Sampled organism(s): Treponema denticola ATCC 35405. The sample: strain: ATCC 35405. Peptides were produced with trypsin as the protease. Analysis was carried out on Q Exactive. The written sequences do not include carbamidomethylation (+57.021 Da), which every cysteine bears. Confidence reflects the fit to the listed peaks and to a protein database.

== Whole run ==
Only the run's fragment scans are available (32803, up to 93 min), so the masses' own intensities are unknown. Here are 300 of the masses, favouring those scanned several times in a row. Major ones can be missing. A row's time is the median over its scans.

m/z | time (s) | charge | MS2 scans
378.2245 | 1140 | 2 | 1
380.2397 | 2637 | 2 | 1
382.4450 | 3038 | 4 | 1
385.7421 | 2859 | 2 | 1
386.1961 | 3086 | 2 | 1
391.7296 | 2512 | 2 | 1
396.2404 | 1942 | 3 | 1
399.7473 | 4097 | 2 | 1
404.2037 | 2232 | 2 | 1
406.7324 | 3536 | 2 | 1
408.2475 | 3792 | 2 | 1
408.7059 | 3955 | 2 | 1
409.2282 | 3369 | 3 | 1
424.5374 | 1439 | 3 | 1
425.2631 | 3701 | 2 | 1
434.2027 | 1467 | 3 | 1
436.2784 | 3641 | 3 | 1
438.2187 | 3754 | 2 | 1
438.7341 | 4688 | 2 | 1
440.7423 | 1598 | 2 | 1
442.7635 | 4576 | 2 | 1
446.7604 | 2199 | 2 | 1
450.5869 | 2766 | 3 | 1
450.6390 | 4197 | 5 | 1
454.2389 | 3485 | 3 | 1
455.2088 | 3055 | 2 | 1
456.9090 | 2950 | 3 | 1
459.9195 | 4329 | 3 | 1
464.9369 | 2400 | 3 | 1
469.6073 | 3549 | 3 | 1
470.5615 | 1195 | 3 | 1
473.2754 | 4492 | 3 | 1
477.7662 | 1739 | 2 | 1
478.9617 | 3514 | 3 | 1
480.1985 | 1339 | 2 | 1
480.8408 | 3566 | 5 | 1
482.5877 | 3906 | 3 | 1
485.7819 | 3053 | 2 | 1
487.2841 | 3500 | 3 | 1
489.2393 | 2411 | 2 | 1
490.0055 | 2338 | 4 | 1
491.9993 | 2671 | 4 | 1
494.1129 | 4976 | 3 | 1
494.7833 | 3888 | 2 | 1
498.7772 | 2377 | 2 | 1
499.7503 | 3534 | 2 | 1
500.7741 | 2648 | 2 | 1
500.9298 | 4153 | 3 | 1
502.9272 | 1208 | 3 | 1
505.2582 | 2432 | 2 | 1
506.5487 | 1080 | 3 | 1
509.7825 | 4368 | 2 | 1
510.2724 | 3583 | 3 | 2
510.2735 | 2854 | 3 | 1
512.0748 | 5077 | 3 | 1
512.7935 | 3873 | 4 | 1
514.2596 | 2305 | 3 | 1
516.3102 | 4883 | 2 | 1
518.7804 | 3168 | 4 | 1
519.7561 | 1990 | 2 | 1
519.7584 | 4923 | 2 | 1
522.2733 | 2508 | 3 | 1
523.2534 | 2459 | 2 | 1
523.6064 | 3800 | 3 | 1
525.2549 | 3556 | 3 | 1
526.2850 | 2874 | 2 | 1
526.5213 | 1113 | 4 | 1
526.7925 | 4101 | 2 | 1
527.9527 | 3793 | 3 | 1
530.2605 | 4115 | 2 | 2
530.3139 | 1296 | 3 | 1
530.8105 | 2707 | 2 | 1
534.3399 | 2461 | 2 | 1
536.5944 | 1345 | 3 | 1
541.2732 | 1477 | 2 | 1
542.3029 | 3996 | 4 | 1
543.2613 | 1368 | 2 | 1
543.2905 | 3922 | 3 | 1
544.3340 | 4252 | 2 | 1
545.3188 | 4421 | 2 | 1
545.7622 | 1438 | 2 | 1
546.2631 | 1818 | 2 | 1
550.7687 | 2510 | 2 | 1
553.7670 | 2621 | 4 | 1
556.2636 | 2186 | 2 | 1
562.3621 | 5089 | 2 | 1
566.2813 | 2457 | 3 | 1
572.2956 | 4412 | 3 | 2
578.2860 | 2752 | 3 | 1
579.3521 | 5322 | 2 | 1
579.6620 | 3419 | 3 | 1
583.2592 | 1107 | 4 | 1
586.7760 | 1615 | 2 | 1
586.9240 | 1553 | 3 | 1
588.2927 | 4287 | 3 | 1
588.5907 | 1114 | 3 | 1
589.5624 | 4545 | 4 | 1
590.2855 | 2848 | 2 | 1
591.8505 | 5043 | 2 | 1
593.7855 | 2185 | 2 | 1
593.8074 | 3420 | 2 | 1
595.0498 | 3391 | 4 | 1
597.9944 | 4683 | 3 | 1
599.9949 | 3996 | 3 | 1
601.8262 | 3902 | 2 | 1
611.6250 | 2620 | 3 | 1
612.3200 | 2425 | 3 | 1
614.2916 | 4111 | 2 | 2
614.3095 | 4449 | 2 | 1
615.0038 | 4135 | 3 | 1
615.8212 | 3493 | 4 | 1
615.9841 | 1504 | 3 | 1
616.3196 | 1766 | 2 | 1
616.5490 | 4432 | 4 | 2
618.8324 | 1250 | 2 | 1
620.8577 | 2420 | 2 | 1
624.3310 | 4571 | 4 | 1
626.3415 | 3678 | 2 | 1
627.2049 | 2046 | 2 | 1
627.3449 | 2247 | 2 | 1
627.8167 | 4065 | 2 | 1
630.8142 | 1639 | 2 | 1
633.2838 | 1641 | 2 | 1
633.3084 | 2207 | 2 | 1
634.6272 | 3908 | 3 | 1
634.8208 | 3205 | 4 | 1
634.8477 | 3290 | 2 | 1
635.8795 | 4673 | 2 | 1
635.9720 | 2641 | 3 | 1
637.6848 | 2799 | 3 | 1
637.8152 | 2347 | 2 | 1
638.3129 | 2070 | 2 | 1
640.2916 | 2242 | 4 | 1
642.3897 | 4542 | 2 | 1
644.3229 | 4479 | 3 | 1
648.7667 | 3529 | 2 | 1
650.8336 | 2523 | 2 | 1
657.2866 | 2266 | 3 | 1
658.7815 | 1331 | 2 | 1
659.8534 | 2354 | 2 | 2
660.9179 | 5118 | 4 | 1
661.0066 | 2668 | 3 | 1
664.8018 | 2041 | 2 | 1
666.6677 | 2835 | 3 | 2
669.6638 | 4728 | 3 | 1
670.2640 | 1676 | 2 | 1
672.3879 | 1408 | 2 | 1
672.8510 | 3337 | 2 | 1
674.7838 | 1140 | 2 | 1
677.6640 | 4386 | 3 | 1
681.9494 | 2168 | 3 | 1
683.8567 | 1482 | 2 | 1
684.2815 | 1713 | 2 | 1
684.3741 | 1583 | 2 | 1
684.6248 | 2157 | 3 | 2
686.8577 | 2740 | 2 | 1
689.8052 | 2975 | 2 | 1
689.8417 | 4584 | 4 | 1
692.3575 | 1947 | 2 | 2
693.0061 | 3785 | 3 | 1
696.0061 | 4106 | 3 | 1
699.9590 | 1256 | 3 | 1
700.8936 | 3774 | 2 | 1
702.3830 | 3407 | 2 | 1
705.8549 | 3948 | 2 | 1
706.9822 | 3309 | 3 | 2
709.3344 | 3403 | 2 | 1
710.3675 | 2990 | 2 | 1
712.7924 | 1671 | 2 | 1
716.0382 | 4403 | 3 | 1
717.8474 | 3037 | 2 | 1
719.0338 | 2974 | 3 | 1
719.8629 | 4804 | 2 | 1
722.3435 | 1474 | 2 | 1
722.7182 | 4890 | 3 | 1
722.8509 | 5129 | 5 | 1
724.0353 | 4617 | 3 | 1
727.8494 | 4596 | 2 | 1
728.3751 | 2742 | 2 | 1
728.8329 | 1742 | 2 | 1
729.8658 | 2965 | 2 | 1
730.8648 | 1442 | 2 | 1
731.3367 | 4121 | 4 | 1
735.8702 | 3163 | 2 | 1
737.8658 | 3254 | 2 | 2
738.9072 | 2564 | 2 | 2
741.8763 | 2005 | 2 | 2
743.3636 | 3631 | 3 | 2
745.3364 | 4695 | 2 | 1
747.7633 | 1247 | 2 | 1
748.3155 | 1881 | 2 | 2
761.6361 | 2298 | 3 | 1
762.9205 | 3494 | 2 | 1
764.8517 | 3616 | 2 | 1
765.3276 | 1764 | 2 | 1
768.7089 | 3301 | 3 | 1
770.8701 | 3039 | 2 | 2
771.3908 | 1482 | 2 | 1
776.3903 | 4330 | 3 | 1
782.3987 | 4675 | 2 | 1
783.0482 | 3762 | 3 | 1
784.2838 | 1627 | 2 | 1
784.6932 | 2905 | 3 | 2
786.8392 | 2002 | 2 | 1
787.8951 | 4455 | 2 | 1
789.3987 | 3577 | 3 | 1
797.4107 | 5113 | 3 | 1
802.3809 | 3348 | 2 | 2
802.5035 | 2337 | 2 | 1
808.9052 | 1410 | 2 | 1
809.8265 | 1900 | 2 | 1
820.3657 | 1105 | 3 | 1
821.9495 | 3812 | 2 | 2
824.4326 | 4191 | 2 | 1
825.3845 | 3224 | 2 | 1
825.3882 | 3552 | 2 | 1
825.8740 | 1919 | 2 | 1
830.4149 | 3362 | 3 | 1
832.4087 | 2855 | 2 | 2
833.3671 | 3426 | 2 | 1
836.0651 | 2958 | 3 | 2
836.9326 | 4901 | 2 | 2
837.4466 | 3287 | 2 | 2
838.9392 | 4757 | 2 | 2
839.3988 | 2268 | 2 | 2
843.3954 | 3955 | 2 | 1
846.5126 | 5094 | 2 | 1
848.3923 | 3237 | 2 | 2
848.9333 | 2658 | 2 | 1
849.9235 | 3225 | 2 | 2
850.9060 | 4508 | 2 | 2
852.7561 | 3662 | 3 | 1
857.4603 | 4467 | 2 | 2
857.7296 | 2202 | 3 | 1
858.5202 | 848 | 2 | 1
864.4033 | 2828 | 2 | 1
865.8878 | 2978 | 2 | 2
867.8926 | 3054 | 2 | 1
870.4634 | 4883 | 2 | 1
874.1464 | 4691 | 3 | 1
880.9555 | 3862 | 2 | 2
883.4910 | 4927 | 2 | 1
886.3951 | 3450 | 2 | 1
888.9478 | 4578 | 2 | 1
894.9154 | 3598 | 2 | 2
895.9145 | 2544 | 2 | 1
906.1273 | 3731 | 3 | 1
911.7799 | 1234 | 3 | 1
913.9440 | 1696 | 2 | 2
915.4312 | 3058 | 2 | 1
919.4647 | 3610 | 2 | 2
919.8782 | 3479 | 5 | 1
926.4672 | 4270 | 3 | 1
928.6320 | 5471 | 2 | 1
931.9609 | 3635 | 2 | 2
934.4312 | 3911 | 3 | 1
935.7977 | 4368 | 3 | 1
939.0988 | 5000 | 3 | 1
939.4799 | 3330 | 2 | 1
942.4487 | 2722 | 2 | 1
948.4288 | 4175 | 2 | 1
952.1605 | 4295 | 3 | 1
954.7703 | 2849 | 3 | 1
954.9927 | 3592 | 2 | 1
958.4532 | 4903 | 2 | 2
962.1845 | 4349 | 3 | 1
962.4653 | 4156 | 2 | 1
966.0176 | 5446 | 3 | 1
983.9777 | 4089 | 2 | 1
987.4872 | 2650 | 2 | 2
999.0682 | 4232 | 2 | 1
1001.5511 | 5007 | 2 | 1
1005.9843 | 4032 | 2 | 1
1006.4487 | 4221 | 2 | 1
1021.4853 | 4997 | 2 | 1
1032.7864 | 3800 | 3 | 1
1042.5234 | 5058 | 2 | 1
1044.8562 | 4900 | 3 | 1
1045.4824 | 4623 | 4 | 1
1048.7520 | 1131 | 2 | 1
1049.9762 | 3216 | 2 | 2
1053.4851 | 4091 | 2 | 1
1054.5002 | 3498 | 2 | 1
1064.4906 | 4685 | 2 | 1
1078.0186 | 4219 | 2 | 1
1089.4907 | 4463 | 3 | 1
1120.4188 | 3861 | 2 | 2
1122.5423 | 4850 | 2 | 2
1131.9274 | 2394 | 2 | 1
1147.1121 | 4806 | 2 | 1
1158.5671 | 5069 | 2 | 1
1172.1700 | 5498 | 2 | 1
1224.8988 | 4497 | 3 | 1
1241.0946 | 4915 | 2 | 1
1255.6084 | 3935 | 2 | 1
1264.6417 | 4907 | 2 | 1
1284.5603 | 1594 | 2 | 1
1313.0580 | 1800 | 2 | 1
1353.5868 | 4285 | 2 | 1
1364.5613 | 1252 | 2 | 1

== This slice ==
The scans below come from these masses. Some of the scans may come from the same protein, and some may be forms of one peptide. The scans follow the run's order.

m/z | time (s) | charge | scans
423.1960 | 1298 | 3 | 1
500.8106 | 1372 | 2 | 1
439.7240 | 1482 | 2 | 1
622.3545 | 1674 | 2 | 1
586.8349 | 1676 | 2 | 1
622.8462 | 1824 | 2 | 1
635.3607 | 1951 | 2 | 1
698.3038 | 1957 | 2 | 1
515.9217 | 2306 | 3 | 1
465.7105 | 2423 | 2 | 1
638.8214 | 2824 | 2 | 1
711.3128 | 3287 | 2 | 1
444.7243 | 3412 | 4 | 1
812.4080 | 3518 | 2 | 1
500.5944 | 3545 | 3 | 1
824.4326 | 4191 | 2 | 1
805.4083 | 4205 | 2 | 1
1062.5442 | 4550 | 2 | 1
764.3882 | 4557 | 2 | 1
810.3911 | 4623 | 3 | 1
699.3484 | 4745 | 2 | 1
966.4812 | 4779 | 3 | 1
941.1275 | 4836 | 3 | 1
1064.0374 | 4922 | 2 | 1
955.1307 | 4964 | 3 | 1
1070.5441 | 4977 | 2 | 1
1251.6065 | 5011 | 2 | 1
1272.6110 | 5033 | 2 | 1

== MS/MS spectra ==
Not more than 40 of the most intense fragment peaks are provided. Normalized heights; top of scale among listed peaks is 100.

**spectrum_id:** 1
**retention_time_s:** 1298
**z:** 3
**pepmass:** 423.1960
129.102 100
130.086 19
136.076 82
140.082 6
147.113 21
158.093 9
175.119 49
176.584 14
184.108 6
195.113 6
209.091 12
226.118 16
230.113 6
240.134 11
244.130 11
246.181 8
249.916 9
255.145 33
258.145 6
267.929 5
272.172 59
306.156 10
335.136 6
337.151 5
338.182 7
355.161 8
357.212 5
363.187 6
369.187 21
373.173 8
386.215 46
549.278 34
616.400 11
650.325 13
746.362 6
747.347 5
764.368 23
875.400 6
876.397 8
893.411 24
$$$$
Fragment matches: 175.119 is y1 | 272.172 is y2 | 386.215 is y3 | 549.278 is y4 | 650.325 is y5 | 764.368 is y6 | 893.411 is y7 | 158.093 is y1-17 | 255.145 is y2-17 | 369.187 is y3-17 | 746.362 is y6-18 | 747.347 is y6-17 | 875.400 is y7-18 | 240.134 is int. KE-18 | 244.130 is int. DK | 258.145 is int. KE | 355.161 is int. DKE-18 | 373.173 is int. DKE | 136.076 is immonium Y
Top candidate: MDKENTYNPR
Conf.: 0.99
Protein: Alpha-1,4 glucan phosphorylase (glgP, Q73JK7)

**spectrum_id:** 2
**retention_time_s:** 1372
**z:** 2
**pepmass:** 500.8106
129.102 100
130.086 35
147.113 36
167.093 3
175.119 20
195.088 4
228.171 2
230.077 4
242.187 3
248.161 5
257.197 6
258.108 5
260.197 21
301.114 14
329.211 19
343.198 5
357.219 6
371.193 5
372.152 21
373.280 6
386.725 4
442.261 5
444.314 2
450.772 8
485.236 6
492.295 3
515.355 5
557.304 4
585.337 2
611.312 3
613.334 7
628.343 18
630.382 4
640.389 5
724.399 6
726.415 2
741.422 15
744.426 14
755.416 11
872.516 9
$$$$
Fragment matches: 147.113 is y1 | 260.197 is y2 | 373.280 is y3 | 444.314 is y4 | 515.355 is y5 | 630.382 is y6 | 744.426 is y7 | 872.516 is y8 | 257.197 is b2 | 557.304 is b5 | 628.343 is b6 | 741.422 is b7 | 129.102 is y1-18 | 130.086 is y1-17 | 242.187 is y2-18 | 726.415 is y7-18 | 611.312 is b6-17 | 724.399 is b7-17 | 492.295 is p-17(2+) | 230.077 is int. ND | 258.108 is int. DAA | 301.114 is int. NDA | 371.193 is int. DAAI | 372.152 is int. NDAA
Top candidate: KKNDAAILK
Conf.: 0.99
Protein: Lipoprotein, putative (TDE_1584, Q73MC5)

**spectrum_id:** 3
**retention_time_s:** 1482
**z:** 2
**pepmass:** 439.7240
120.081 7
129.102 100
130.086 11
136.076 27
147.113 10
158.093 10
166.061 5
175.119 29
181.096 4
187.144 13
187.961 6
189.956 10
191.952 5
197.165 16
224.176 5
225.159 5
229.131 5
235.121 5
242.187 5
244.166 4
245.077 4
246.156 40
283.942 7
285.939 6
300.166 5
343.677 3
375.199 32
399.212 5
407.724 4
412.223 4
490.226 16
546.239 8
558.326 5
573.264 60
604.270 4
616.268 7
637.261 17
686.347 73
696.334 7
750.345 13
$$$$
Fragment matches: 175.119 is y1 | 246.156 is y2 | 375.199 is y3 | 490.226 is y4 | 637.261 is y5 | 750.345 is y6 | 242.187 is b2 | 158.093 is y1-17 | 229.131 is y2-17 | 573.264 is y5-64 | 686.347 is y6-64 | 224.176 is b2-18 | 225.159 is b2-17 | 616.268 is b5-17 | 407.724 is p-64(2+)
Top candidate: KLM(+15.99)DEAR
Conf.: 0.99
Protein: Lipoprotein, putative (TDE_1584, Q73MC5)

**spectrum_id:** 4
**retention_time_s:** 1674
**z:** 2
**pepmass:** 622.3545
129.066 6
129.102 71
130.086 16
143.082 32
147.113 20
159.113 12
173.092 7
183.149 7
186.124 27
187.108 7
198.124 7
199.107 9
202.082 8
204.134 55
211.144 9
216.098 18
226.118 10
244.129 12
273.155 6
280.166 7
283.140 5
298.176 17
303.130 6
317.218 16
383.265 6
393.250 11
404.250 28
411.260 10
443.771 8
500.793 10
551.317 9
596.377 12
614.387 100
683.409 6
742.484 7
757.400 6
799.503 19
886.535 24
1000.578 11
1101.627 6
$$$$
Fragment matches: 147.113 is y1 | 204.134 is y2 | 317.218 is y3 | 404.250 is y4 | 614.387 is y6 | 742.484 is y7 | 799.503 is y8 | 886.535 is y9 | 443.771 is y9(2+) | 1000.578 is y10 | 500.793 is y10(2+) | 1101.627 is y11 | 551.317 is y11(2+) | 143.082 is b2 | 244.129 is b3 | 129.102 is y1-18 | 130.086 is y1-17 | 186.124 is y2-18 | 187.108 is y2-17 | 596.377 is y6-18 | 226.118 is b3-18 | 173.092 is int. AT | 183.149 is int. PL-28 | 202.082 is int. NS | 211.144 is int. PL | 216.098 is int. TN | 273.155 is int. SGK | 280.166 is int. PLS-18 | 298.176 is int. PLS | 303.130 is int. TNS | 411.260 is int. PLSL
Top candidate: AATNSGKPLSLGK
Conf.: 0.99
Protein: Lipoprotein, putative (TDE_1584, Q73MC5)

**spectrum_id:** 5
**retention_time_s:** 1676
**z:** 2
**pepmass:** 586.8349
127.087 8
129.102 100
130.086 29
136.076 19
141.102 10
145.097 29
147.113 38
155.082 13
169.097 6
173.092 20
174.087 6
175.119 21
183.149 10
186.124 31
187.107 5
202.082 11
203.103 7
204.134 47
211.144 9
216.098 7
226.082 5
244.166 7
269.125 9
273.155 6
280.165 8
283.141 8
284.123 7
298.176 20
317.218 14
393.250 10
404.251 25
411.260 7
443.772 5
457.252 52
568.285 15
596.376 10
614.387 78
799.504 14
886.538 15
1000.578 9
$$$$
Compared with scan 4, this peptide measures about 71.04 Da lighter. The peaks in common include that scan's y2, y3, y4, y6, y8, y9, y9(2+) and y10. Shifted by that mass: that scan's b3 to 173.092 (b2 here).
Fragment matches: 147.113 is y1 | 204.134 is y2 | 317.218 is y3 | 404.251 is y4 | 614.387 is y6 | 799.504 is y8 | 886.538 is y9 | 443.772 is y9(2+) | 1000.578 is y10 | 173.092 is b2 | 129.102 is y1-18 | 130.086 is y1-17 | 186.124 is y2-18 | 187.107 is y2-17 | 596.376 is y6-18 | 155.082 is b2-18 | 269.125 is b3-18 | 145.097 is a2 | 174.087 is int. NS-28 | 183.149 is int. PL-28 | 202.082 is int. NS | 211.144 is int. PL | 216.098 is int. TN | 273.155 is int. SGK | 280.165 is int. PLS-18 | 298.176 is int. PLS | 411.260 is int. PLSL
Top candidate: ATNSGKPLSLGK
Conf.: 0.99
Protein: Lipoprotein, putative (TDE_1584, Q73MC5)

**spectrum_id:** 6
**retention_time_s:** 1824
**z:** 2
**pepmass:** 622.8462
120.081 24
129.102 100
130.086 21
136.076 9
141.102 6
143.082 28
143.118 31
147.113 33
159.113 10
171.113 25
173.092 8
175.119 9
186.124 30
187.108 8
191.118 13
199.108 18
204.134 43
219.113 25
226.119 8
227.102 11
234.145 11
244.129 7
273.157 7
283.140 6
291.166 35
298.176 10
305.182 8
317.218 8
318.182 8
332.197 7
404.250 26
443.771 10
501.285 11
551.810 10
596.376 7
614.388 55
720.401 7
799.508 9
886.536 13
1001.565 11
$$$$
Against scan 4, this peptide measures about 0.98 Da heavier. The peaks in common include scan 4's y1, y2, y3, y4, y6, y8, y9 and y9(2+). Moved by the same mass, divided by the ion's charge: that scan's y10 to 1001.565, y10(2+) to 501.285, y11(2+) to 551.810.
Fragment matches: 147.113 is y1 | 204.134 is y2 | 317.218 is y3 | 404.250 is y4 | 614.388 is y6 | 799.508 is y8 | 886.536 is y9 | 443.771 is y9(2+) | 1001.565 is y10 | 501.285 is y10(2+) | 551.810 is y11(2+) | 143.082 is b2 | 244.129 is b3 | 129.102 is y1-18 | 130.086 is y1-17 | 186.124 is y2-18 | 187.108 is y2-17 | 596.376 is y6-18 | 226.119 is b3-18 | 143.118 is int. LG-28 | 171.113 is int. LG | 173.092 is int. AT | 273.157 is int. SGK | 298.176 is int. PLS
Top candidate: AATN(+0.98)SGKPLSLGK
Conf.: 0.99
Protein: Lipoprotein, putative (TDE_1584, Q73MC5)

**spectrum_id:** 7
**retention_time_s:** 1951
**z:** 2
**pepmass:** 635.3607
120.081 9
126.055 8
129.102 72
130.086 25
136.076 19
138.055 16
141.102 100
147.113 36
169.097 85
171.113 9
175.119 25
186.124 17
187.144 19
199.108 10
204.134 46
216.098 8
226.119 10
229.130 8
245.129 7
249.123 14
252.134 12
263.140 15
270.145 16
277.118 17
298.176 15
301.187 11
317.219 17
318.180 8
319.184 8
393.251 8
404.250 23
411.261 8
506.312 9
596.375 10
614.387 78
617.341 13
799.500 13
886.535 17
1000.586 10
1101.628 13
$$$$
Against scan 4, this peptide measures about 26.01 Da heavier. The peaks in common include scan 4's y2, y3, y4, y6, y8, y9, y10 and y11. Moved by the same mass: scan 4's b2 to 169.097, b3 to 270.145.
Fragment matches: 147.113 is y1 | 204.134 is y2 | 317.219 is y3 | 404.250 is y4 | 614.387 is y6 | 799.500 is y8 | 886.535 is y9 | 1000.586 is y10 | 1101.628 is y11 | 169.097 is b2 | 270.145 is b3 | 129.102 is y1-18 | 130.086 is y1-17 | 186.124 is y2-18 | 596.375 is y6-18 | 252.134 is b3-18 | 141.102 is a2 | 171.113 is int. LG | 216.098 is int. TN | 298.176 is int. PLS | 411.261 is int. PLSL
Top candidate: (+26.02)-AATNSGKPLSLGK
Conf.: 0.85
Protein: Lipoprotein, putative (TDE_1584, Q73MC5)

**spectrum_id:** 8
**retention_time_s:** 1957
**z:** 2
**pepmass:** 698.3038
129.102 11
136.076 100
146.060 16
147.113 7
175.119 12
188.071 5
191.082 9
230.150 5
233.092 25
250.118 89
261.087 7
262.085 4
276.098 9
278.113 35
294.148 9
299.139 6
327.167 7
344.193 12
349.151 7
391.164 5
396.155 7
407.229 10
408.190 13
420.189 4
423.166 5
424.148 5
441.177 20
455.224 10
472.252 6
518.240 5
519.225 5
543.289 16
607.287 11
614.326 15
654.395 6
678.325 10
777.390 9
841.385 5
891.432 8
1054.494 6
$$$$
Fragment matches: 147.113 is y1 | 294.148 is y2 | 408.190 is y3 | 607.287 is y5 | 678.325 is y6 | 841.385 is y7 | 278.113 is b2 | 441.177 is b3 | 129.102 is y1-18 | 230.150 is y2-64 | 344.193 is y3-64 | 391.164 is y3-17 | 472.252 is y4-64 | 518.240 is y4-18 | 519.225 is y4-17 | 543.289 is y5-64 | 614.326 is y6-64 | 777.390 is y7-64 | 891.432 is y8-64 | 1054.494 is y9-64 | 261.087 is b2-17 | 423.166 is b3-18 | 424.148 is b3-17 | 250.118 is a2 | 262.085 is int. NM(+15.99) | 349.151 is int. NYA | 420.189 is int. NYAA | 136.076 is immonium Y
Top candidate: NYYNYAAQNM(+15.99)K
Conf.: 0.99
Protein: Lipoprotein, putative (TDE_1584, Q73MC5)

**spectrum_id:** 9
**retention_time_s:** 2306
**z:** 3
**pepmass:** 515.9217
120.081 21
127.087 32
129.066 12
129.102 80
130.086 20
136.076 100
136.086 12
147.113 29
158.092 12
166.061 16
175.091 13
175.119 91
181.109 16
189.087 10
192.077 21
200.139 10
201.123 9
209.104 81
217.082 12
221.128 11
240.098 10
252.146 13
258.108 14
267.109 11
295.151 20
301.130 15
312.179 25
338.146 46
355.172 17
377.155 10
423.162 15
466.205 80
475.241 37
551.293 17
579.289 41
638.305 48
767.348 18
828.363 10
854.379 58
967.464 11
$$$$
Fragment matches: 175.119 is y1 | 312.179 is y2 | 475.241 is y3 | 638.305 is y4 | 767.348 is y5 | 854.379 is y6 | 967.464 is y7 | 209.104 is b2 | 338.146 is b3 | 466.205 is b4 | 579.289 is b5 | 158.092 is y1-17 | 295.151 is y2-17 | 181.109 is a2 | 551.293 is a5 | 189.087 is int. SE-28 | 201.123 is int. IS | 217.082 is int. SE | 240.098 is int. EQ-18 | 258.108 is int. EQ | 267.109 is int. HE | 301.130 is int. YH | 136.076 is immonium Y
Top candidate: AHEQIISEYYHR
Conf.: 0.99
Protein: Alpha-1,4 glucan phosphorylase (glgP, Q73JK7)

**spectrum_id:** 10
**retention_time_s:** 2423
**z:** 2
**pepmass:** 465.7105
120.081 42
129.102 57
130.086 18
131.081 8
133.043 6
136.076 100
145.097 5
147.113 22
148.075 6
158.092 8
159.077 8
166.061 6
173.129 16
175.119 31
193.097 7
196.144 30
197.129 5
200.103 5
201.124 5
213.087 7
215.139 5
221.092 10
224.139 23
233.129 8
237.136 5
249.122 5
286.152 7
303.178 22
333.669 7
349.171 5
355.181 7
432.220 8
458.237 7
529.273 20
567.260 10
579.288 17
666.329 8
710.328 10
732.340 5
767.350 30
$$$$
Fragment matches: 175.119 is y1 | 303.178 is y2 | 432.220 is y3 | 579.288 is y4 | 710.328 is y5 | 767.350 is y6 | 221.092 is b2 | 158.092 is y1-17 | 286.152 is y2-17 | 193.097 is a2 | 120.081 is immonium F | 136.076 is immonium Y
Top candidate: YGMFEQR
Conf.: 0.99
Protein: Alpha-1,4 glucan phosphorylase (glgP, Q73JK7)

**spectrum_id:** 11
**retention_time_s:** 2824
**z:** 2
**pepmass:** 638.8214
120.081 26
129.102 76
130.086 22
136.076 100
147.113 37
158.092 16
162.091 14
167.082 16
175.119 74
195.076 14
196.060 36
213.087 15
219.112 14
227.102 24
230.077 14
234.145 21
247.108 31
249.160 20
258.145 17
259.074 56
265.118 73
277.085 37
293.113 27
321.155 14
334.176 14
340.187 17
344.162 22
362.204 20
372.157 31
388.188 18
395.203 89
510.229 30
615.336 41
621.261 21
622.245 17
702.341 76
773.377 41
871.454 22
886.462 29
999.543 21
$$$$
Fragment matches: 147.113 is y1 | 615.336 is y5 | 871.454 is y8 | 293.113 is b2 | 129.102 is y1-18 | 130.086 is y1-17 | 258.145 is y2-18 | 388.188 is b3-18 | 265.118 is a2 | 340.187 is int. PEL | 136.076 is immonium Y
Top candidate: EYLAANPELEK
Conf.: 0.90
Protein: Alpha-1,4 glucan phosphorylase (glgP, Q73JK7)

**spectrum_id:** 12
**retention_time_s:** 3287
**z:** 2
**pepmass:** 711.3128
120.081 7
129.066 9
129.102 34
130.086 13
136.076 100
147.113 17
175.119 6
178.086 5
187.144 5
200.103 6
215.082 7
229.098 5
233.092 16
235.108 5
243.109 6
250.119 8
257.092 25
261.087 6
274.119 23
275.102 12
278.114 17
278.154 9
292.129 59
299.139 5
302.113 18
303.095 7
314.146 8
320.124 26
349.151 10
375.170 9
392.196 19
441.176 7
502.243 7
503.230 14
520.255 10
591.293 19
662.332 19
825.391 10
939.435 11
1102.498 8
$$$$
Fragment matches: 147.113 is y1 | 278.154 is y2 | 392.196 is y3 | 520.255 is y4 | 591.293 is y5 | 662.332 is y6 | 825.391 is y7 | 939.435 is y8 | 1102.498 is y9 | 320.124 is b2 | 129.102 is y1-18 | 130.086 is y1-17 | 375.170 is y3-17 | 502.243 is y4-18 | 503.230 is y4-17 | 302.113 is b2-18 | 303.095 is b2-17 | 129.066 is a1 | 292.129 is a2 | 200.103 is int. AQ | 235.108 is int. YA | 243.109 is int. QN | 250.119 is int. YN-28 | 278.114 is int. YN | 314.146 is int. AQN | 349.151 is int. NYA | 441.176 is int. YYN | 136.076 is immonium Y
Top candidate: (+42.01)-NYYNYAAQNMK
Conf.: 0.80
Protein: Lipoprotein, putative (TDE_1584, Q73MC5), if the peptide is right

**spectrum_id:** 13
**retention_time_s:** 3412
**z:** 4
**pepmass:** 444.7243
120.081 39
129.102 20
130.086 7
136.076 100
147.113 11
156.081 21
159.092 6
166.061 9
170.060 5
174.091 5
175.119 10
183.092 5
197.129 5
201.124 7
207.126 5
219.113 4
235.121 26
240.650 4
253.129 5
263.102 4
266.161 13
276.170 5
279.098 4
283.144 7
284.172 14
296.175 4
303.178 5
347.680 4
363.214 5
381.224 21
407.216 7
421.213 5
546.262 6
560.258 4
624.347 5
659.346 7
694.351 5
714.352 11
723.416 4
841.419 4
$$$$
Fragment matches: 147.113 is y1 | 284.172 is y2 | 381.224 is y3 | 266.161 is b2 | 694.351 is b6 | 347.680 is b6(2+) | 841.419 is b7 | 421.213 is b7(2+) | 560.258 is b9(2+) | 129.102 is y1-18 | 130.086 is y1-17 | 363.214 is y3-18 | 207.126 is int. PH-28 | 235.121 is int. PH | 263.102 is int. DF | 279.098 is int. YD | 120.081 is immonium F | 136.076 is immonium Y
Top candidate: HKELADFYDLYPHK
Conf.: 0.99
Protein: Alpha-1,4 glucan phosphorylase (glgP, Q73JK7)

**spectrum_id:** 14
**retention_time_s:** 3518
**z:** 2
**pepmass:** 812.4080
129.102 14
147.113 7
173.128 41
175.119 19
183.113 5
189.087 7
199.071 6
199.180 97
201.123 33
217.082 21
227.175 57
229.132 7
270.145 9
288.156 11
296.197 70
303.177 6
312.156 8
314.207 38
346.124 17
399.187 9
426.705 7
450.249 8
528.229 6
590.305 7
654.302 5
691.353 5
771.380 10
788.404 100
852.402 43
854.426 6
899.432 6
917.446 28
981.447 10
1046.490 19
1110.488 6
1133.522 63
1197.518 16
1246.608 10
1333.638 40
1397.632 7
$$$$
Fragment matches: 175.119 is y1 | 303.177 is y2 | 450.249 is y3 | 654.302 is y5 | 852.402 is y7 | 426.705 is y7(2+) | 981.447 is y8 | 1110.488 is y9 | 1197.518 is y10 | 1397.632 is y12 | 227.175 is b2 | 314.207 is b3 | 590.305 is y5-64 | 691.353 is y6-64 | 788.404 is y7-64 | 917.446 is y8-64 | 1046.490 is y9-64 | 1133.522 is y10-64 | 1246.608 is y11-64 | 1333.638 is y12-64 | 296.197 is b3-18 | 199.180 is a2 | 173.128 is int. IS-28 | 183.113 is int. IS-18 | 189.087 is int. SE-28 | 199.071 is int. SE-18 | 201.123 is int. IS | 217.082 is int. SE | 270.145 is int. SIS-18 | 288.156 is int. SIS | 346.124 is int. SEE
Top candidate: IISISEEPTGM(+15.99)FQR
Conf.: 0.99
Protein: Lipoprotein, putative (TDE_1584, Q73MC5)

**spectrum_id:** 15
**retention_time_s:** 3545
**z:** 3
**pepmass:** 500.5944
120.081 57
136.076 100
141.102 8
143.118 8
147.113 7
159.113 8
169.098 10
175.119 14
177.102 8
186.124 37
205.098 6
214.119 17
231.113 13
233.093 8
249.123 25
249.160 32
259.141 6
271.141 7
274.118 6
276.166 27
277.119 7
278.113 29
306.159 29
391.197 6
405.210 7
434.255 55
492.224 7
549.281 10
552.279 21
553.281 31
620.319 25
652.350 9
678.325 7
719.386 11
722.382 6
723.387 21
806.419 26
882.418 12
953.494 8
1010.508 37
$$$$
Fragment matches: 147.113 is y1 | 434.255 is y3 | 549.281 is y4 | 620.319 is y5 | 719.386 is y6 | 806.419 is y7 | 953.494 is y8 | 1010.508 is y9 | 391.197 is b3 | 259.141 is b2-18 | 249.160 is a2 | 177.102 is int. GF-28 | 186.124 is int. NV-28 | 205.098 is int. GF | 214.119 is int. NV | 271.141 is int. NVG | 278.113 is int. YN | 405.210 is int. FSVA | 120.081 is immonium F | 136.076 is immonium Y
Top candidate: IYNVGFSVADMRK
Conf.: 0.99
Protein: Lipoprotein, putative (TDE_1584, Q73MC5)

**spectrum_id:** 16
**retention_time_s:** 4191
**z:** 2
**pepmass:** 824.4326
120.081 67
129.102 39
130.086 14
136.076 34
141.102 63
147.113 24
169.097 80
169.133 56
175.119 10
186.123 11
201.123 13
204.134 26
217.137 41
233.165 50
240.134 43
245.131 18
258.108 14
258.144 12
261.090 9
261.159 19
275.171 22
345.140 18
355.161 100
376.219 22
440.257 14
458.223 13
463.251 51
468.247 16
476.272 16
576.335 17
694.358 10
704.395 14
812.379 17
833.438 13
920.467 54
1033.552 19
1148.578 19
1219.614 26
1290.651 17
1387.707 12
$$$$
Fragment matches: 147.113 is y1 | 204.134 is y2 | 275.171 is y3 | 376.219 is y4 | 463.251 is y5 | 576.335 is y6 | 704.395 is y7 | 833.438 is y8 | 920.467 is y9 | 1033.552 is y10 | 1148.578 is y11 | 1219.614 is y12 | 1290.651 is y13 | 1387.707 is y14 | 694.358 is y14(2+) | 261.159 is b2 | 129.102 is y1-18 | 130.086 is y1-17 | 186.123 is y2-18 | 258.144 is y3-17 | 233.165 is a2 | 141.102 is int. PA-28 | 169.097 is int. PA | 201.123 is int. IS | 240.134 is int. PAA | 245.131 is int. FP | 258.108 is int. EQ | 345.140 is int. SEQ | 355.161 is int. PAAD | 458.223 is int. ISEQ | 468.247 is int. PAADI | 120.081 is immonium F
Top candidate: IFPAADISEQISTAGK
Conf.: 0.99
Protein: Alpha-1,4 glucan phosphorylase (glgP, Q73JK7)

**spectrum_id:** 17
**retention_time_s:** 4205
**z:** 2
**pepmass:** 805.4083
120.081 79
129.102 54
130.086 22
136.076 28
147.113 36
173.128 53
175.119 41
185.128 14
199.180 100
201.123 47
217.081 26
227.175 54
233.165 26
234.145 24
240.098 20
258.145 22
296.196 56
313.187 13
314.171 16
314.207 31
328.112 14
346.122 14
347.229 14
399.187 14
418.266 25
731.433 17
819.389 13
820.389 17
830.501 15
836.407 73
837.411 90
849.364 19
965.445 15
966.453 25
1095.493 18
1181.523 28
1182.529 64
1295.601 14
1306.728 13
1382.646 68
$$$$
Fragment matches: 175.119 is y1 | 836.407 is y7 | 965.445 is y8 | 1181.523 is y10 | 227.175 is b2 | 314.207 is b3 | 296.196 is b3-18 | 199.180 is a2 | 328.112 is int. SEE-18 | 346.122 is int. SEE | 120.081 is immonium F | 837.411 is y7 13C | 966.453 is y8 13C | 1182.529 is y10 13C
Top candidate: IISISEEPTGMFQR via the M+2 peak
Conf.: 0.90
Protein: Lipoprotein, putative (TDE_1584, Q73MC5)

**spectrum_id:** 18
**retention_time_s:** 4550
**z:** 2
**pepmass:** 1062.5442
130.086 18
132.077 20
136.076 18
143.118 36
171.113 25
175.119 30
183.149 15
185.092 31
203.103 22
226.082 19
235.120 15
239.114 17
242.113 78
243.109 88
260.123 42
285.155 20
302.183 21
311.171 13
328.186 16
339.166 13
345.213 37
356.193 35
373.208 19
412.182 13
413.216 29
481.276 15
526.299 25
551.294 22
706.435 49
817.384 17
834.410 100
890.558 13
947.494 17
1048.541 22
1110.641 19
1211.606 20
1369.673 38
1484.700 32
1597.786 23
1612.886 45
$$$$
Fragment matches: 175.119 is y1 | 551.294 is y4 | 834.410 is y7 | 947.494 is y8 | 1048.541 is y9 | 1211.606 is y10 | 1369.673 is y12 | 1484.700 is y13 | 1597.786 is y14 | 171.113 is b2 | 285.155 is b3 | 413.216 is b4 | 526.299 is b5 | 817.384 is y7-17 | 143.118 is a2 | 243.109 is int. NQ | 356.193 is int. NQL | 412.182 is int. PGEQ | 136.076 is immonium Y
Top candidate: AVNQLIDGTYTLPGEQTFR via the M+1 peak
Conf.: 0.99
Protein: Alpha-1,4 glucan phosphorylase (glgP, Q73JK7)

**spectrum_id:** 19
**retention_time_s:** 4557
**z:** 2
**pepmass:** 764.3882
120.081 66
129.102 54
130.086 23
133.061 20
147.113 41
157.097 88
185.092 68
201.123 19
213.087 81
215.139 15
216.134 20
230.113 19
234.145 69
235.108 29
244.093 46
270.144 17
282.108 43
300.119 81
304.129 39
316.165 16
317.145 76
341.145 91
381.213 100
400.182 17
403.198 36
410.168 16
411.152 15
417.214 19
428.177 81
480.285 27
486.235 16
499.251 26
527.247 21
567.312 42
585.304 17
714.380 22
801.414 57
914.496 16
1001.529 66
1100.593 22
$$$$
Fragment matches: 147.113 is y1 | 234.145 is y2 | 381.213 is y3 | 480.285 is y4 | 567.312 is y5 | 714.380 is y6 | 801.414 is y7 | 914.496 is y8 | 1001.529 is y9 | 1100.593 is y10 | 185.092 is b2 | 300.119 is b3 | 428.177 is b4 | 527.247 is b5 | 129.102 is y1-18 | 130.086 is y1-17 | 216.134 is y2-18 | 282.108 is b3-18 | 410.168 is b4-18 | 411.152 is b4-17 | 157.097 is a2 | 400.182 is a4 | 499.251 is a5 | 201.123 is int. SI | 213.087 is int. PD | 235.108 is int. SF | 244.093 is int. DQ | 341.145 is int. PDQ | 120.081 is immonium F
Top candidate: SPDQVSISFSVFSK
Conf.: 0.99
Protein: Lipoprotein, putative (TDE_1584, Q73MC5)

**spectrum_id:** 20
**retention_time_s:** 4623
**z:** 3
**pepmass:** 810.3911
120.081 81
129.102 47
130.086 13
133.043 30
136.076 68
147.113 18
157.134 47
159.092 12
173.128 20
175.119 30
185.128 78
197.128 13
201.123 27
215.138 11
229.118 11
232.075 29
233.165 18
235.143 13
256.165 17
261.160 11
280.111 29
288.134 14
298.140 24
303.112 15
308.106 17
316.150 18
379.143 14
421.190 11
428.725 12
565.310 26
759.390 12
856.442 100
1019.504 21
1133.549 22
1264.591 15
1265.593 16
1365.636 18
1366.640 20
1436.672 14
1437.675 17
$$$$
Fragment matches: 175.119 is y1 | 565.310 is y5 | 759.390 is y7 | 856.442 is y8 | 428.725 is y8(2+) | 1019.504 is y9 | 1133.549 is y10 | 1264.591 is y11 | 1365.636 is y12 | 1436.672 is y13 | 185.128 is b2 | 256.165 is b3 | 157.134 is a2 | 173.128 is int. SL-28 | 201.123 is int. SL | 229.118 is int. LD | 232.075 is int. AC | 233.165 is int. FL-28 | 261.160 is int. FL | 280.111 is int. CF-28 | 298.140 is int. LDS-18 | 303.112 is int. AAC | 308.106 is int. CF | 316.150 is int. LDS | 379.143 is int. ACF | 421.190 is int. CFL | 120.081 is immonium F | 133.043 is immonium C(cam) | 136.076 is immonium Y | 1265.593 is y11 13C | 1366.640 is y12 13C | 1437.675 is y13 13C
Top candidate: LAACFLDSLATMNYPGHGYGIR via the M+2 peak
Conf.: 0.99
Protein: Alpha-1,4 glucan phosphorylase (glgP, Q73JK7)

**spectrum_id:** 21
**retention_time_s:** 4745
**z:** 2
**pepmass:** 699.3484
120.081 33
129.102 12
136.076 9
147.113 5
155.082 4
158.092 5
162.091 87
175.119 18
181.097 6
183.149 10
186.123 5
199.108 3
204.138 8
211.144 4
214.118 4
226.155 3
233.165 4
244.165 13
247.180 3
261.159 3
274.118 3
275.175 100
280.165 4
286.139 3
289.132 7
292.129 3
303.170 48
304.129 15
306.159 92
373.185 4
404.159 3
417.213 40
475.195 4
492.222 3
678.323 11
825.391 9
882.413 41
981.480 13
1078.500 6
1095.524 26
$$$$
Fragment matches: 175.119 is y1 | 306.159 is y2 | 492.222 is y4 | 678.323 is y6 | 825.391 is y7 | 882.413 is y8 | 981.480 is y9 | 1095.524 is y10 | 303.170 is b2 | 417.213 is b3 | 158.092 is y1-17 | 289.132 is y2-17 | 404.159 is y3-17 | 475.195 is y4-17 | 1078.500 is y10-17 | 275.175 is a2 | 186.123 is int. NV-28 | 214.118 is int. NV | 274.118 is int. GFS-18 | 286.139 is int. VAD | 292.129 is int. GFS | 120.081 is immonium F | 136.076 is immonium Y
Top candidate: (+26.02)-IYNVGFSVADMR
Conf.: 0.85
Protein: Lipoprotein, putative (TDE_1584, Q73MC5)

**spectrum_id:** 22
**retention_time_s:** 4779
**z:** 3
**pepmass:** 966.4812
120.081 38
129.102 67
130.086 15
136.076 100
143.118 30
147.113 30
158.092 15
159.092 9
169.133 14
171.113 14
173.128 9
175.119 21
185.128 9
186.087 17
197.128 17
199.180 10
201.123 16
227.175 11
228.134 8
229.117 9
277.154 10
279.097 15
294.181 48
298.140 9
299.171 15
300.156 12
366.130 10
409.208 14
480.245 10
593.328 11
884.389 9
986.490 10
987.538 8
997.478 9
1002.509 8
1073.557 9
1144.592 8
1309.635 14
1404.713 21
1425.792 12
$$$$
Fragment matches: 147.113 is y1 | 294.181 is y2 | 409.208 is y3 | 480.245 is y4 | 593.328 is y5 | 986.490 is y17(2+) | 171.113 is b2 | 129.102 is y1-18 | 130.086 is y1-17 | 277.154 is y2-17 | 143.118 is a2 | 158.092 is int. GQ-28 | 173.128 is int. SL-28 | 185.128 is int. LA | 186.087 is int. GQ | 199.180 is int. LI-28 | 201.123 is int. SL | 227.175 is int. LI | 229.117 is int. VE | 279.097 is int. YD | 300.156 is int. LAD | 366.130 is int. YDS | 120.081 is immonium F | 136.076 is immonium Y
Top candidate: GLYDSLIYGVEGQRPDTYYILADFK via the M+1 peak
Conf.: 0.80
Alternatives: GLYDSLIYGVEGQ(+0.98)RPDTYYILADFK (0.05)
Protein: Alpha-1,4 glucan phosphorylase (glgP, Q73JK7)

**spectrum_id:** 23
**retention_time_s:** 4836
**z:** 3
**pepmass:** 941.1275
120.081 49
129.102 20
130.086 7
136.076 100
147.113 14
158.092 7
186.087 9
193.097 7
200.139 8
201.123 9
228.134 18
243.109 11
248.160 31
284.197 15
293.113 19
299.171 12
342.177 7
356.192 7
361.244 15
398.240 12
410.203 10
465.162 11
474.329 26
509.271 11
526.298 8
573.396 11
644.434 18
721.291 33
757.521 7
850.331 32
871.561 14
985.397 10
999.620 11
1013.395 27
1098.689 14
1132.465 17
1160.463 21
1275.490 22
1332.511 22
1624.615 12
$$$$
Fragment matches: 147.113 is y1 | 248.160 is y2 | 361.244 is y3 | 474.329 is y4 | 573.396 is y5 | 644.434 is y6 | 757.521 is y7 | 871.561 is y8 | 999.620 is y9 | 1098.689 is y10 | 721.291 is b6 | 850.331 is b7 | 1013.395 is b8 | 1160.463 is b9 | 1275.490 is b10 | 1332.511 is b11 | 1624.615 is b13 | 129.102 is y1-18 | 130.086 is y1-17 | 985.397 is a8 | 1132.465 is a9 | 200.139 is int. VQ-28 | 228.134 is int. VQ | 243.109 is int. QN | 284.197 is int. IAV | 293.113 is int. EY | 299.171 is int. NIA | 342.177 is int. VQN | 356.192 is int. QNI | 398.240 is int. NIAV | 465.162 is int. GDEY | 120.081 is immonium F | 136.076 is immonium Y
Top candidate: YRDNGDEYFDGYEVVQNIAVLITK
Conf.: 0.99
Protein: Lipoprotein, putative (TDE_1584, Q73MC5)

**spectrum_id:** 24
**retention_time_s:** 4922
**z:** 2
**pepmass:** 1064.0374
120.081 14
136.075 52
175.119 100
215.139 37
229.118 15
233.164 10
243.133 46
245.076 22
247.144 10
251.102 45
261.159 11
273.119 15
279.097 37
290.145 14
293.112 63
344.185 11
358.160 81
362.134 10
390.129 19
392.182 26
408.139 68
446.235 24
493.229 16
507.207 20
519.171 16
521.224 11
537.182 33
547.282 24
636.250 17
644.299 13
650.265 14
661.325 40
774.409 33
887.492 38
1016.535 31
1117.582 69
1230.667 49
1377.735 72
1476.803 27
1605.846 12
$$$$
Fragment matches: 175.119 is y1 | 290.145 is y2 | 446.235 is y4 | 547.282 is y5 | 661.325 is y6 | 774.409 is y7 | 887.492 is y8 | 1016.535 is y9 | 1117.582 is y10 | 1230.667 is y11 | 1377.735 is y12 | 1476.803 is y13 | 1605.846 is y14 | 243.133 is b2 | 358.160 is b3 | 521.224 is b4 | 650.265 is b5 | 273.119 is y2-17 | 644.299 is y6-17 | 215.139 is a2 | 493.229 is a4 | 229.118 is int. EV | 233.164 is int. FL-28 | 245.076 is int. ED | 247.144 is int. VF | 251.102 is int. DY-28 | 261.159 is int. FL | 279.097 is int. DY | 293.112 is int. YE | 390.129 is int. EDY-18 | 392.182 is int. YEV | 408.139 is int. EDY | 507.207 is int. DYEV | 537.182 is int. EDYE | 120.081 is immonium F | 136.075 is immonium Y
Top candidate: IEDYEVFLTELLNTGVDR via the M+1 peak
Conf.: 0.99
Protein: Lipoprotein, putative (TDE_1584, Q73MC5)

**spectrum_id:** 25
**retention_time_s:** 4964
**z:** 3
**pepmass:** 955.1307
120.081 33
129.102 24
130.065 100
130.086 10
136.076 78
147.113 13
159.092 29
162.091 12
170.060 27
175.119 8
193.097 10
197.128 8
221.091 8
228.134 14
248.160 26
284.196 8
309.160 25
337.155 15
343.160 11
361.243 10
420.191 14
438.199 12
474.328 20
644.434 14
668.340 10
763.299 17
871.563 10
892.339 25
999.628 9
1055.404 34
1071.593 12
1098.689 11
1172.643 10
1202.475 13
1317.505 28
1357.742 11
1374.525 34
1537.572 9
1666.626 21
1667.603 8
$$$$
Relative to scan 23, the neutral mass is about 42.01 Da heavier. Shared peaks include that scan's y1, y2, y3, y4, y6, y8, y9 and y10. Moved by the same mass: scan 23's b6 to 763.299, b7 to 892.339, b8 to 1055.404, b9 to 1202.475, b10 to 1317.505.
Fragment matches: 147.113 is y1 | 248.160 is y2 | 361.243 is y3 | 474.328 is y4 | 644.434 is y6 | 871.563 is y8 | 999.628 is y9 | 1098.689 is y10 | 763.299 is b6 | 892.339 is b7 | 1055.404 is b8 | 1202.475 is b9 | 1317.505 is b10 | 1374.525 is b11 | 1537.572 is b12 | 1666.626 is b13 | 129.102 is y1-18 | 130.086 is y1-17 | 193.097 is int. GY-28 | 221.091 is int. GY | 228.134 is int. VQ | 284.196 is int. IAV | 120.081 is immonium F | 136.076 is immonium Y
Top candidate: (+42.01)-YRDNGDEYFDGYEVVQNIAVLITK
Conf.: 0.55
Protein: Lipoprotein, putative (TDE_1584, Q73MC5), if the peptide is right

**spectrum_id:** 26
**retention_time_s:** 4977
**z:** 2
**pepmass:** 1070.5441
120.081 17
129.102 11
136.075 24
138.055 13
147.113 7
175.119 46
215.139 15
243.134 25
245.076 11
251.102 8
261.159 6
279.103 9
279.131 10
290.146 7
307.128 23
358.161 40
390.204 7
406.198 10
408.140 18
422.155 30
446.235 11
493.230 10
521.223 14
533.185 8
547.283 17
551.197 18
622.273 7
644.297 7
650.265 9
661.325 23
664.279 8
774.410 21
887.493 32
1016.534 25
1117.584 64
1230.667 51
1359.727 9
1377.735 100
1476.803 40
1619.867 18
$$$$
Fragment matches: 175.119 is y1 | 290.146 is y2 | 446.235 is y4 | 547.283 is y5 | 661.325 is y6 | 774.410 is y7 | 887.493 is y8 | 1016.534 is y9 | 1117.584 is y10 | 1230.667 is y11 | 1377.735 is y12 | 1476.803 is y13 | 1619.867 is y14 | 243.134 is b2 | 358.161 is b3 | 521.223 is b4 | 664.279 is b5 | 644.297 is y6-17 | 1359.727 is y12-18 | 215.139 is a2 | 493.230 is a4 | 245.076 is int. ED | 261.159 is int. FL | 307.128 is int. YE(+14.02) | 390.204 is int. E(+14.02)VF | 406.198 is int. YE(+14.02)V | 408.140 is int. EDY | 422.155 is int. DYE(+14.02) | 551.197 is int. EDYE(+14.02) | 120.081 is immonium F | 136.075 is immonium Y
Top candidate: IEDYE(+14.02)VFLTELLNTGVDR
Conf.: 0.90
Protein: Lipoprotein, putative (TDE_1584, Q73MC5)

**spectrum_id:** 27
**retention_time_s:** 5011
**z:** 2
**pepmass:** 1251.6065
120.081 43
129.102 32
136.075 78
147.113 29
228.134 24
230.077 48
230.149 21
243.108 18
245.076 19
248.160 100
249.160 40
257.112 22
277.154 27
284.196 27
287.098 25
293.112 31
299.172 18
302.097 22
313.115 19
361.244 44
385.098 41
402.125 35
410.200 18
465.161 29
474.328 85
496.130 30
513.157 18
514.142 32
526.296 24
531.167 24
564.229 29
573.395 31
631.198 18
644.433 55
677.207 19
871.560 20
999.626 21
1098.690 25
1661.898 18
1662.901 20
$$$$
Compared with scan 23, the neutral mass is about 319.16 Da lighter. Recurring here: scan 23's y2, y3, y4, y5, y6, y8, y9 and y10. Moved by the same mass: that scan's b6 to 402.125 (b4 here), b7 to 531.167 (b5 here).
Fragment matches: 147.113 is y1 | 248.160 is y2 | 361.244 is y3 | 474.328 is y4 | 573.395 is y5 | 644.433 is y6 | 871.560 is y8 | 999.626 is y9 | 1098.690 is y10 | 1661.898 is y15 | 230.077 is b2 | 287.098 is b3 | 402.125 is b4 | 531.167 is b5 | 129.102 is y1-18 | 230.149 is y2-18 | 385.098 is b4-17 | 513.157 is b5-18 | 514.142 is b5-17 | 677.207 is b6-17 | 228.134 is int. VQ | 243.108 is int. QN | 245.076 is int. DE | 284.196 is int. IAV | 293.112 is int. EY | 299.172 is int. NIA | 302.097 is int. GDE | 465.161 is int. GDEY | 120.081 is immonium F | 136.075 is immonium Y | 1662.901 is y15 13C
Top candidate: DNGDEYFDGYEVVQNIAVLITK
Conf.: 0.99
Protein: Lipoprotein, putative (TDE_1584, Q73MC5)

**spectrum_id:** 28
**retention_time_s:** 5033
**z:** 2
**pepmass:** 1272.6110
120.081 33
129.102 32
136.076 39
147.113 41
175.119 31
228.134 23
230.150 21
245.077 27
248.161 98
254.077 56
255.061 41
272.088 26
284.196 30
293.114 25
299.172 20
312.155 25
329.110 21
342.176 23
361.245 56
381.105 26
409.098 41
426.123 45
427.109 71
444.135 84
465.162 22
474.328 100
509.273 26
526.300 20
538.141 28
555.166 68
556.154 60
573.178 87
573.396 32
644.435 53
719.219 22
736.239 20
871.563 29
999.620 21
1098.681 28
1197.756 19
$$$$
Against scan 27, the neutral mass is about 42.01 Da heavier. The peaks in common include scan 27's y2, y3, y4, y5, y6, y8, y9 and y10. Shifted by that mass: scan 27's b2 to 272.088, b3 to 329.110, b4 to 444.135, b5 to 573.178.
Fragment matches: 147.113 is y1 | 248.161 is y2 | 361.245 is y3 | 474.328 is y4 | 573.396 is y5 | 644.435 is y6 | 871.563 is y8 | 999.620 is y9 | 1098.681 is y10 | 1197.756 is y11 | 272.088 is b2 | 329.110 is b3 | 444.135 is b4 | 573.178 is b5 | 736.239 is b6 | 129.102 is y1-18 | 230.150 is y2-18 | 254.077 is b2-18 | 255.061 is b2-17 | 426.123 is b4-18 | 427.109 is b4-17 | 555.166 is b5-18 | 556.154 is b5-17 | 719.219 is b6-17 | 228.134 is int. VQ | 245.077 is int. DE | 284.196 is int. IAV | 293.114 is int. EY | 299.172 is int. NIA | 342.176 is int. VQN | 465.162 is int. GDEY | 120.081 is immonium F | 136.076 is immonium Y
Top candidate: (+42.01)-DNGDEYFDGYEVVQNIAVLITK
Conf.: 0.70
Protein: Lipoprotein, putative (TDE_1584, Q73MC5), if the peptide is right

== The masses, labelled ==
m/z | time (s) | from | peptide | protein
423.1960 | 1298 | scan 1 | MDKENTYNPR | glgP
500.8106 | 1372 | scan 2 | KKNDAAILK | Lipoprotein, putative (Q73MC5)
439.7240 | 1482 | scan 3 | KLM(+15.99)DEAR | Lipoprotein, putative (Q73MC5)
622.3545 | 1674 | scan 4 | AATNSGKPLSLGK | Lipoprotein, putative (Q73MC5)
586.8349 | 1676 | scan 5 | ATNSGKPLSLGK | Lipoprotein, putative (Q73MC5)
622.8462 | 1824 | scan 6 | AATN(+0.98)SGKPLSLGK | Lipoprotein, putative (Q73MC5)
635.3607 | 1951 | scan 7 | (+26.02)-AATNSGKPLSLGK | Lipoprotein, putative (Q73MC5)
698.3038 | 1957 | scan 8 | NYYNYAAQNM(+15.99)K | Lipoprotein, putative (Q73MC5)
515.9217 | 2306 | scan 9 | AHEQIISEYYHR | glgP
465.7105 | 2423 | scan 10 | YGMFEQR | glgP
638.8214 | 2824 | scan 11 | EYLAANPELEK | glgP
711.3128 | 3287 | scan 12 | (+42.01)-NYYNYAAQNMK (uncertain) | Lipoprotein, putative (Q73MC5), if the peptide is right
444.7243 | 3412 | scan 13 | HKELADFYDLYPHK | glgP
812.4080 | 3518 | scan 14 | IISISEEPTGM(+15.99)FQR | Lipoprotein, putative (Q73MC5)
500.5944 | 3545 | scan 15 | IYNVGFSVADMRK | Lipoprotein, putative (Q73MC5)
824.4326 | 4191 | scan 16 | IFPAADISEQISTAGK | glgP
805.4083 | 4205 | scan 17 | IISISEEPTGMFQR via the M+2 peak | Lipoprotein, putative (Q73MC5)
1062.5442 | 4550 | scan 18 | AVNQLIDGTYTLPGEQTFR via the M+1 peak | glgP
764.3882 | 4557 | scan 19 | SPDQVSISFSVFSK | Lipoprotein, putative (Q73MC5)
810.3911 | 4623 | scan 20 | LAACFLDSLATMNYPGHGYGIR via the M+2 peak | glgP
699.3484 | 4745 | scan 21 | (+26.02)-IYNVGFSVADMR | Lipoprotein, putative (Q73MC5)
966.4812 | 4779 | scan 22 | GLYDSLIYGVEGQRPDTYYILADFK via the M+1 peak (uncertain) | glgP
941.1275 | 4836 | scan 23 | YRDNGDEYFDGYEVVQNIAVLITK | Lipoprotein, putative (Q73MC5)
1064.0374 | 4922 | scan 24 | IEDYEVFLTELLNTGVDR via the M+1 peak | Lipoprotein, putative (Q73MC5)
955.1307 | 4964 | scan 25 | (+42.01)-YRDNGDEYFDGYEVVQNIAVLITK (uncertain) | Lipoprotein, putative (Q73MC5), if the peptide is right
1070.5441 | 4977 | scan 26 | IEDYE(+14.02)VFLTELLNTGVDR | Lipoprotein, putative (Q73MC5)
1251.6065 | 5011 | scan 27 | DNGDEYFDGYEVVQNIAVLITK | Lipoprotein, putative (Q73MC5)
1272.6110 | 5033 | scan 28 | (+42.01)-DNGDEYFDGYEVVQNIAVLITK (uncertain) | Lipoprotein, putative (Q73MC5), if the peptide is right

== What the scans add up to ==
- Scans 1, 9, 10, 11, 13, 16, 18, 20 and 22: 9 peptides of Alpha-1,4 glucan phosphorylase (glgP, Q73JK7). These scans cover residues 120-141, 144-150, 441-454, 632-647, 697-761 and 766-777 of its 817 residues.
- Scans 2, 3, 4, 5, 6, 7, 8, 14, 15, 17, 19, 21, 23, 24, 26 and 27: 12 peptides of Lipoprotein, putative (TDE_1584, Q73MC5). These scans cover residues 46-59, 68-76, 104-164 and 181-218 of its 249 residues. Scans 12, 25 and 28 may belong here too.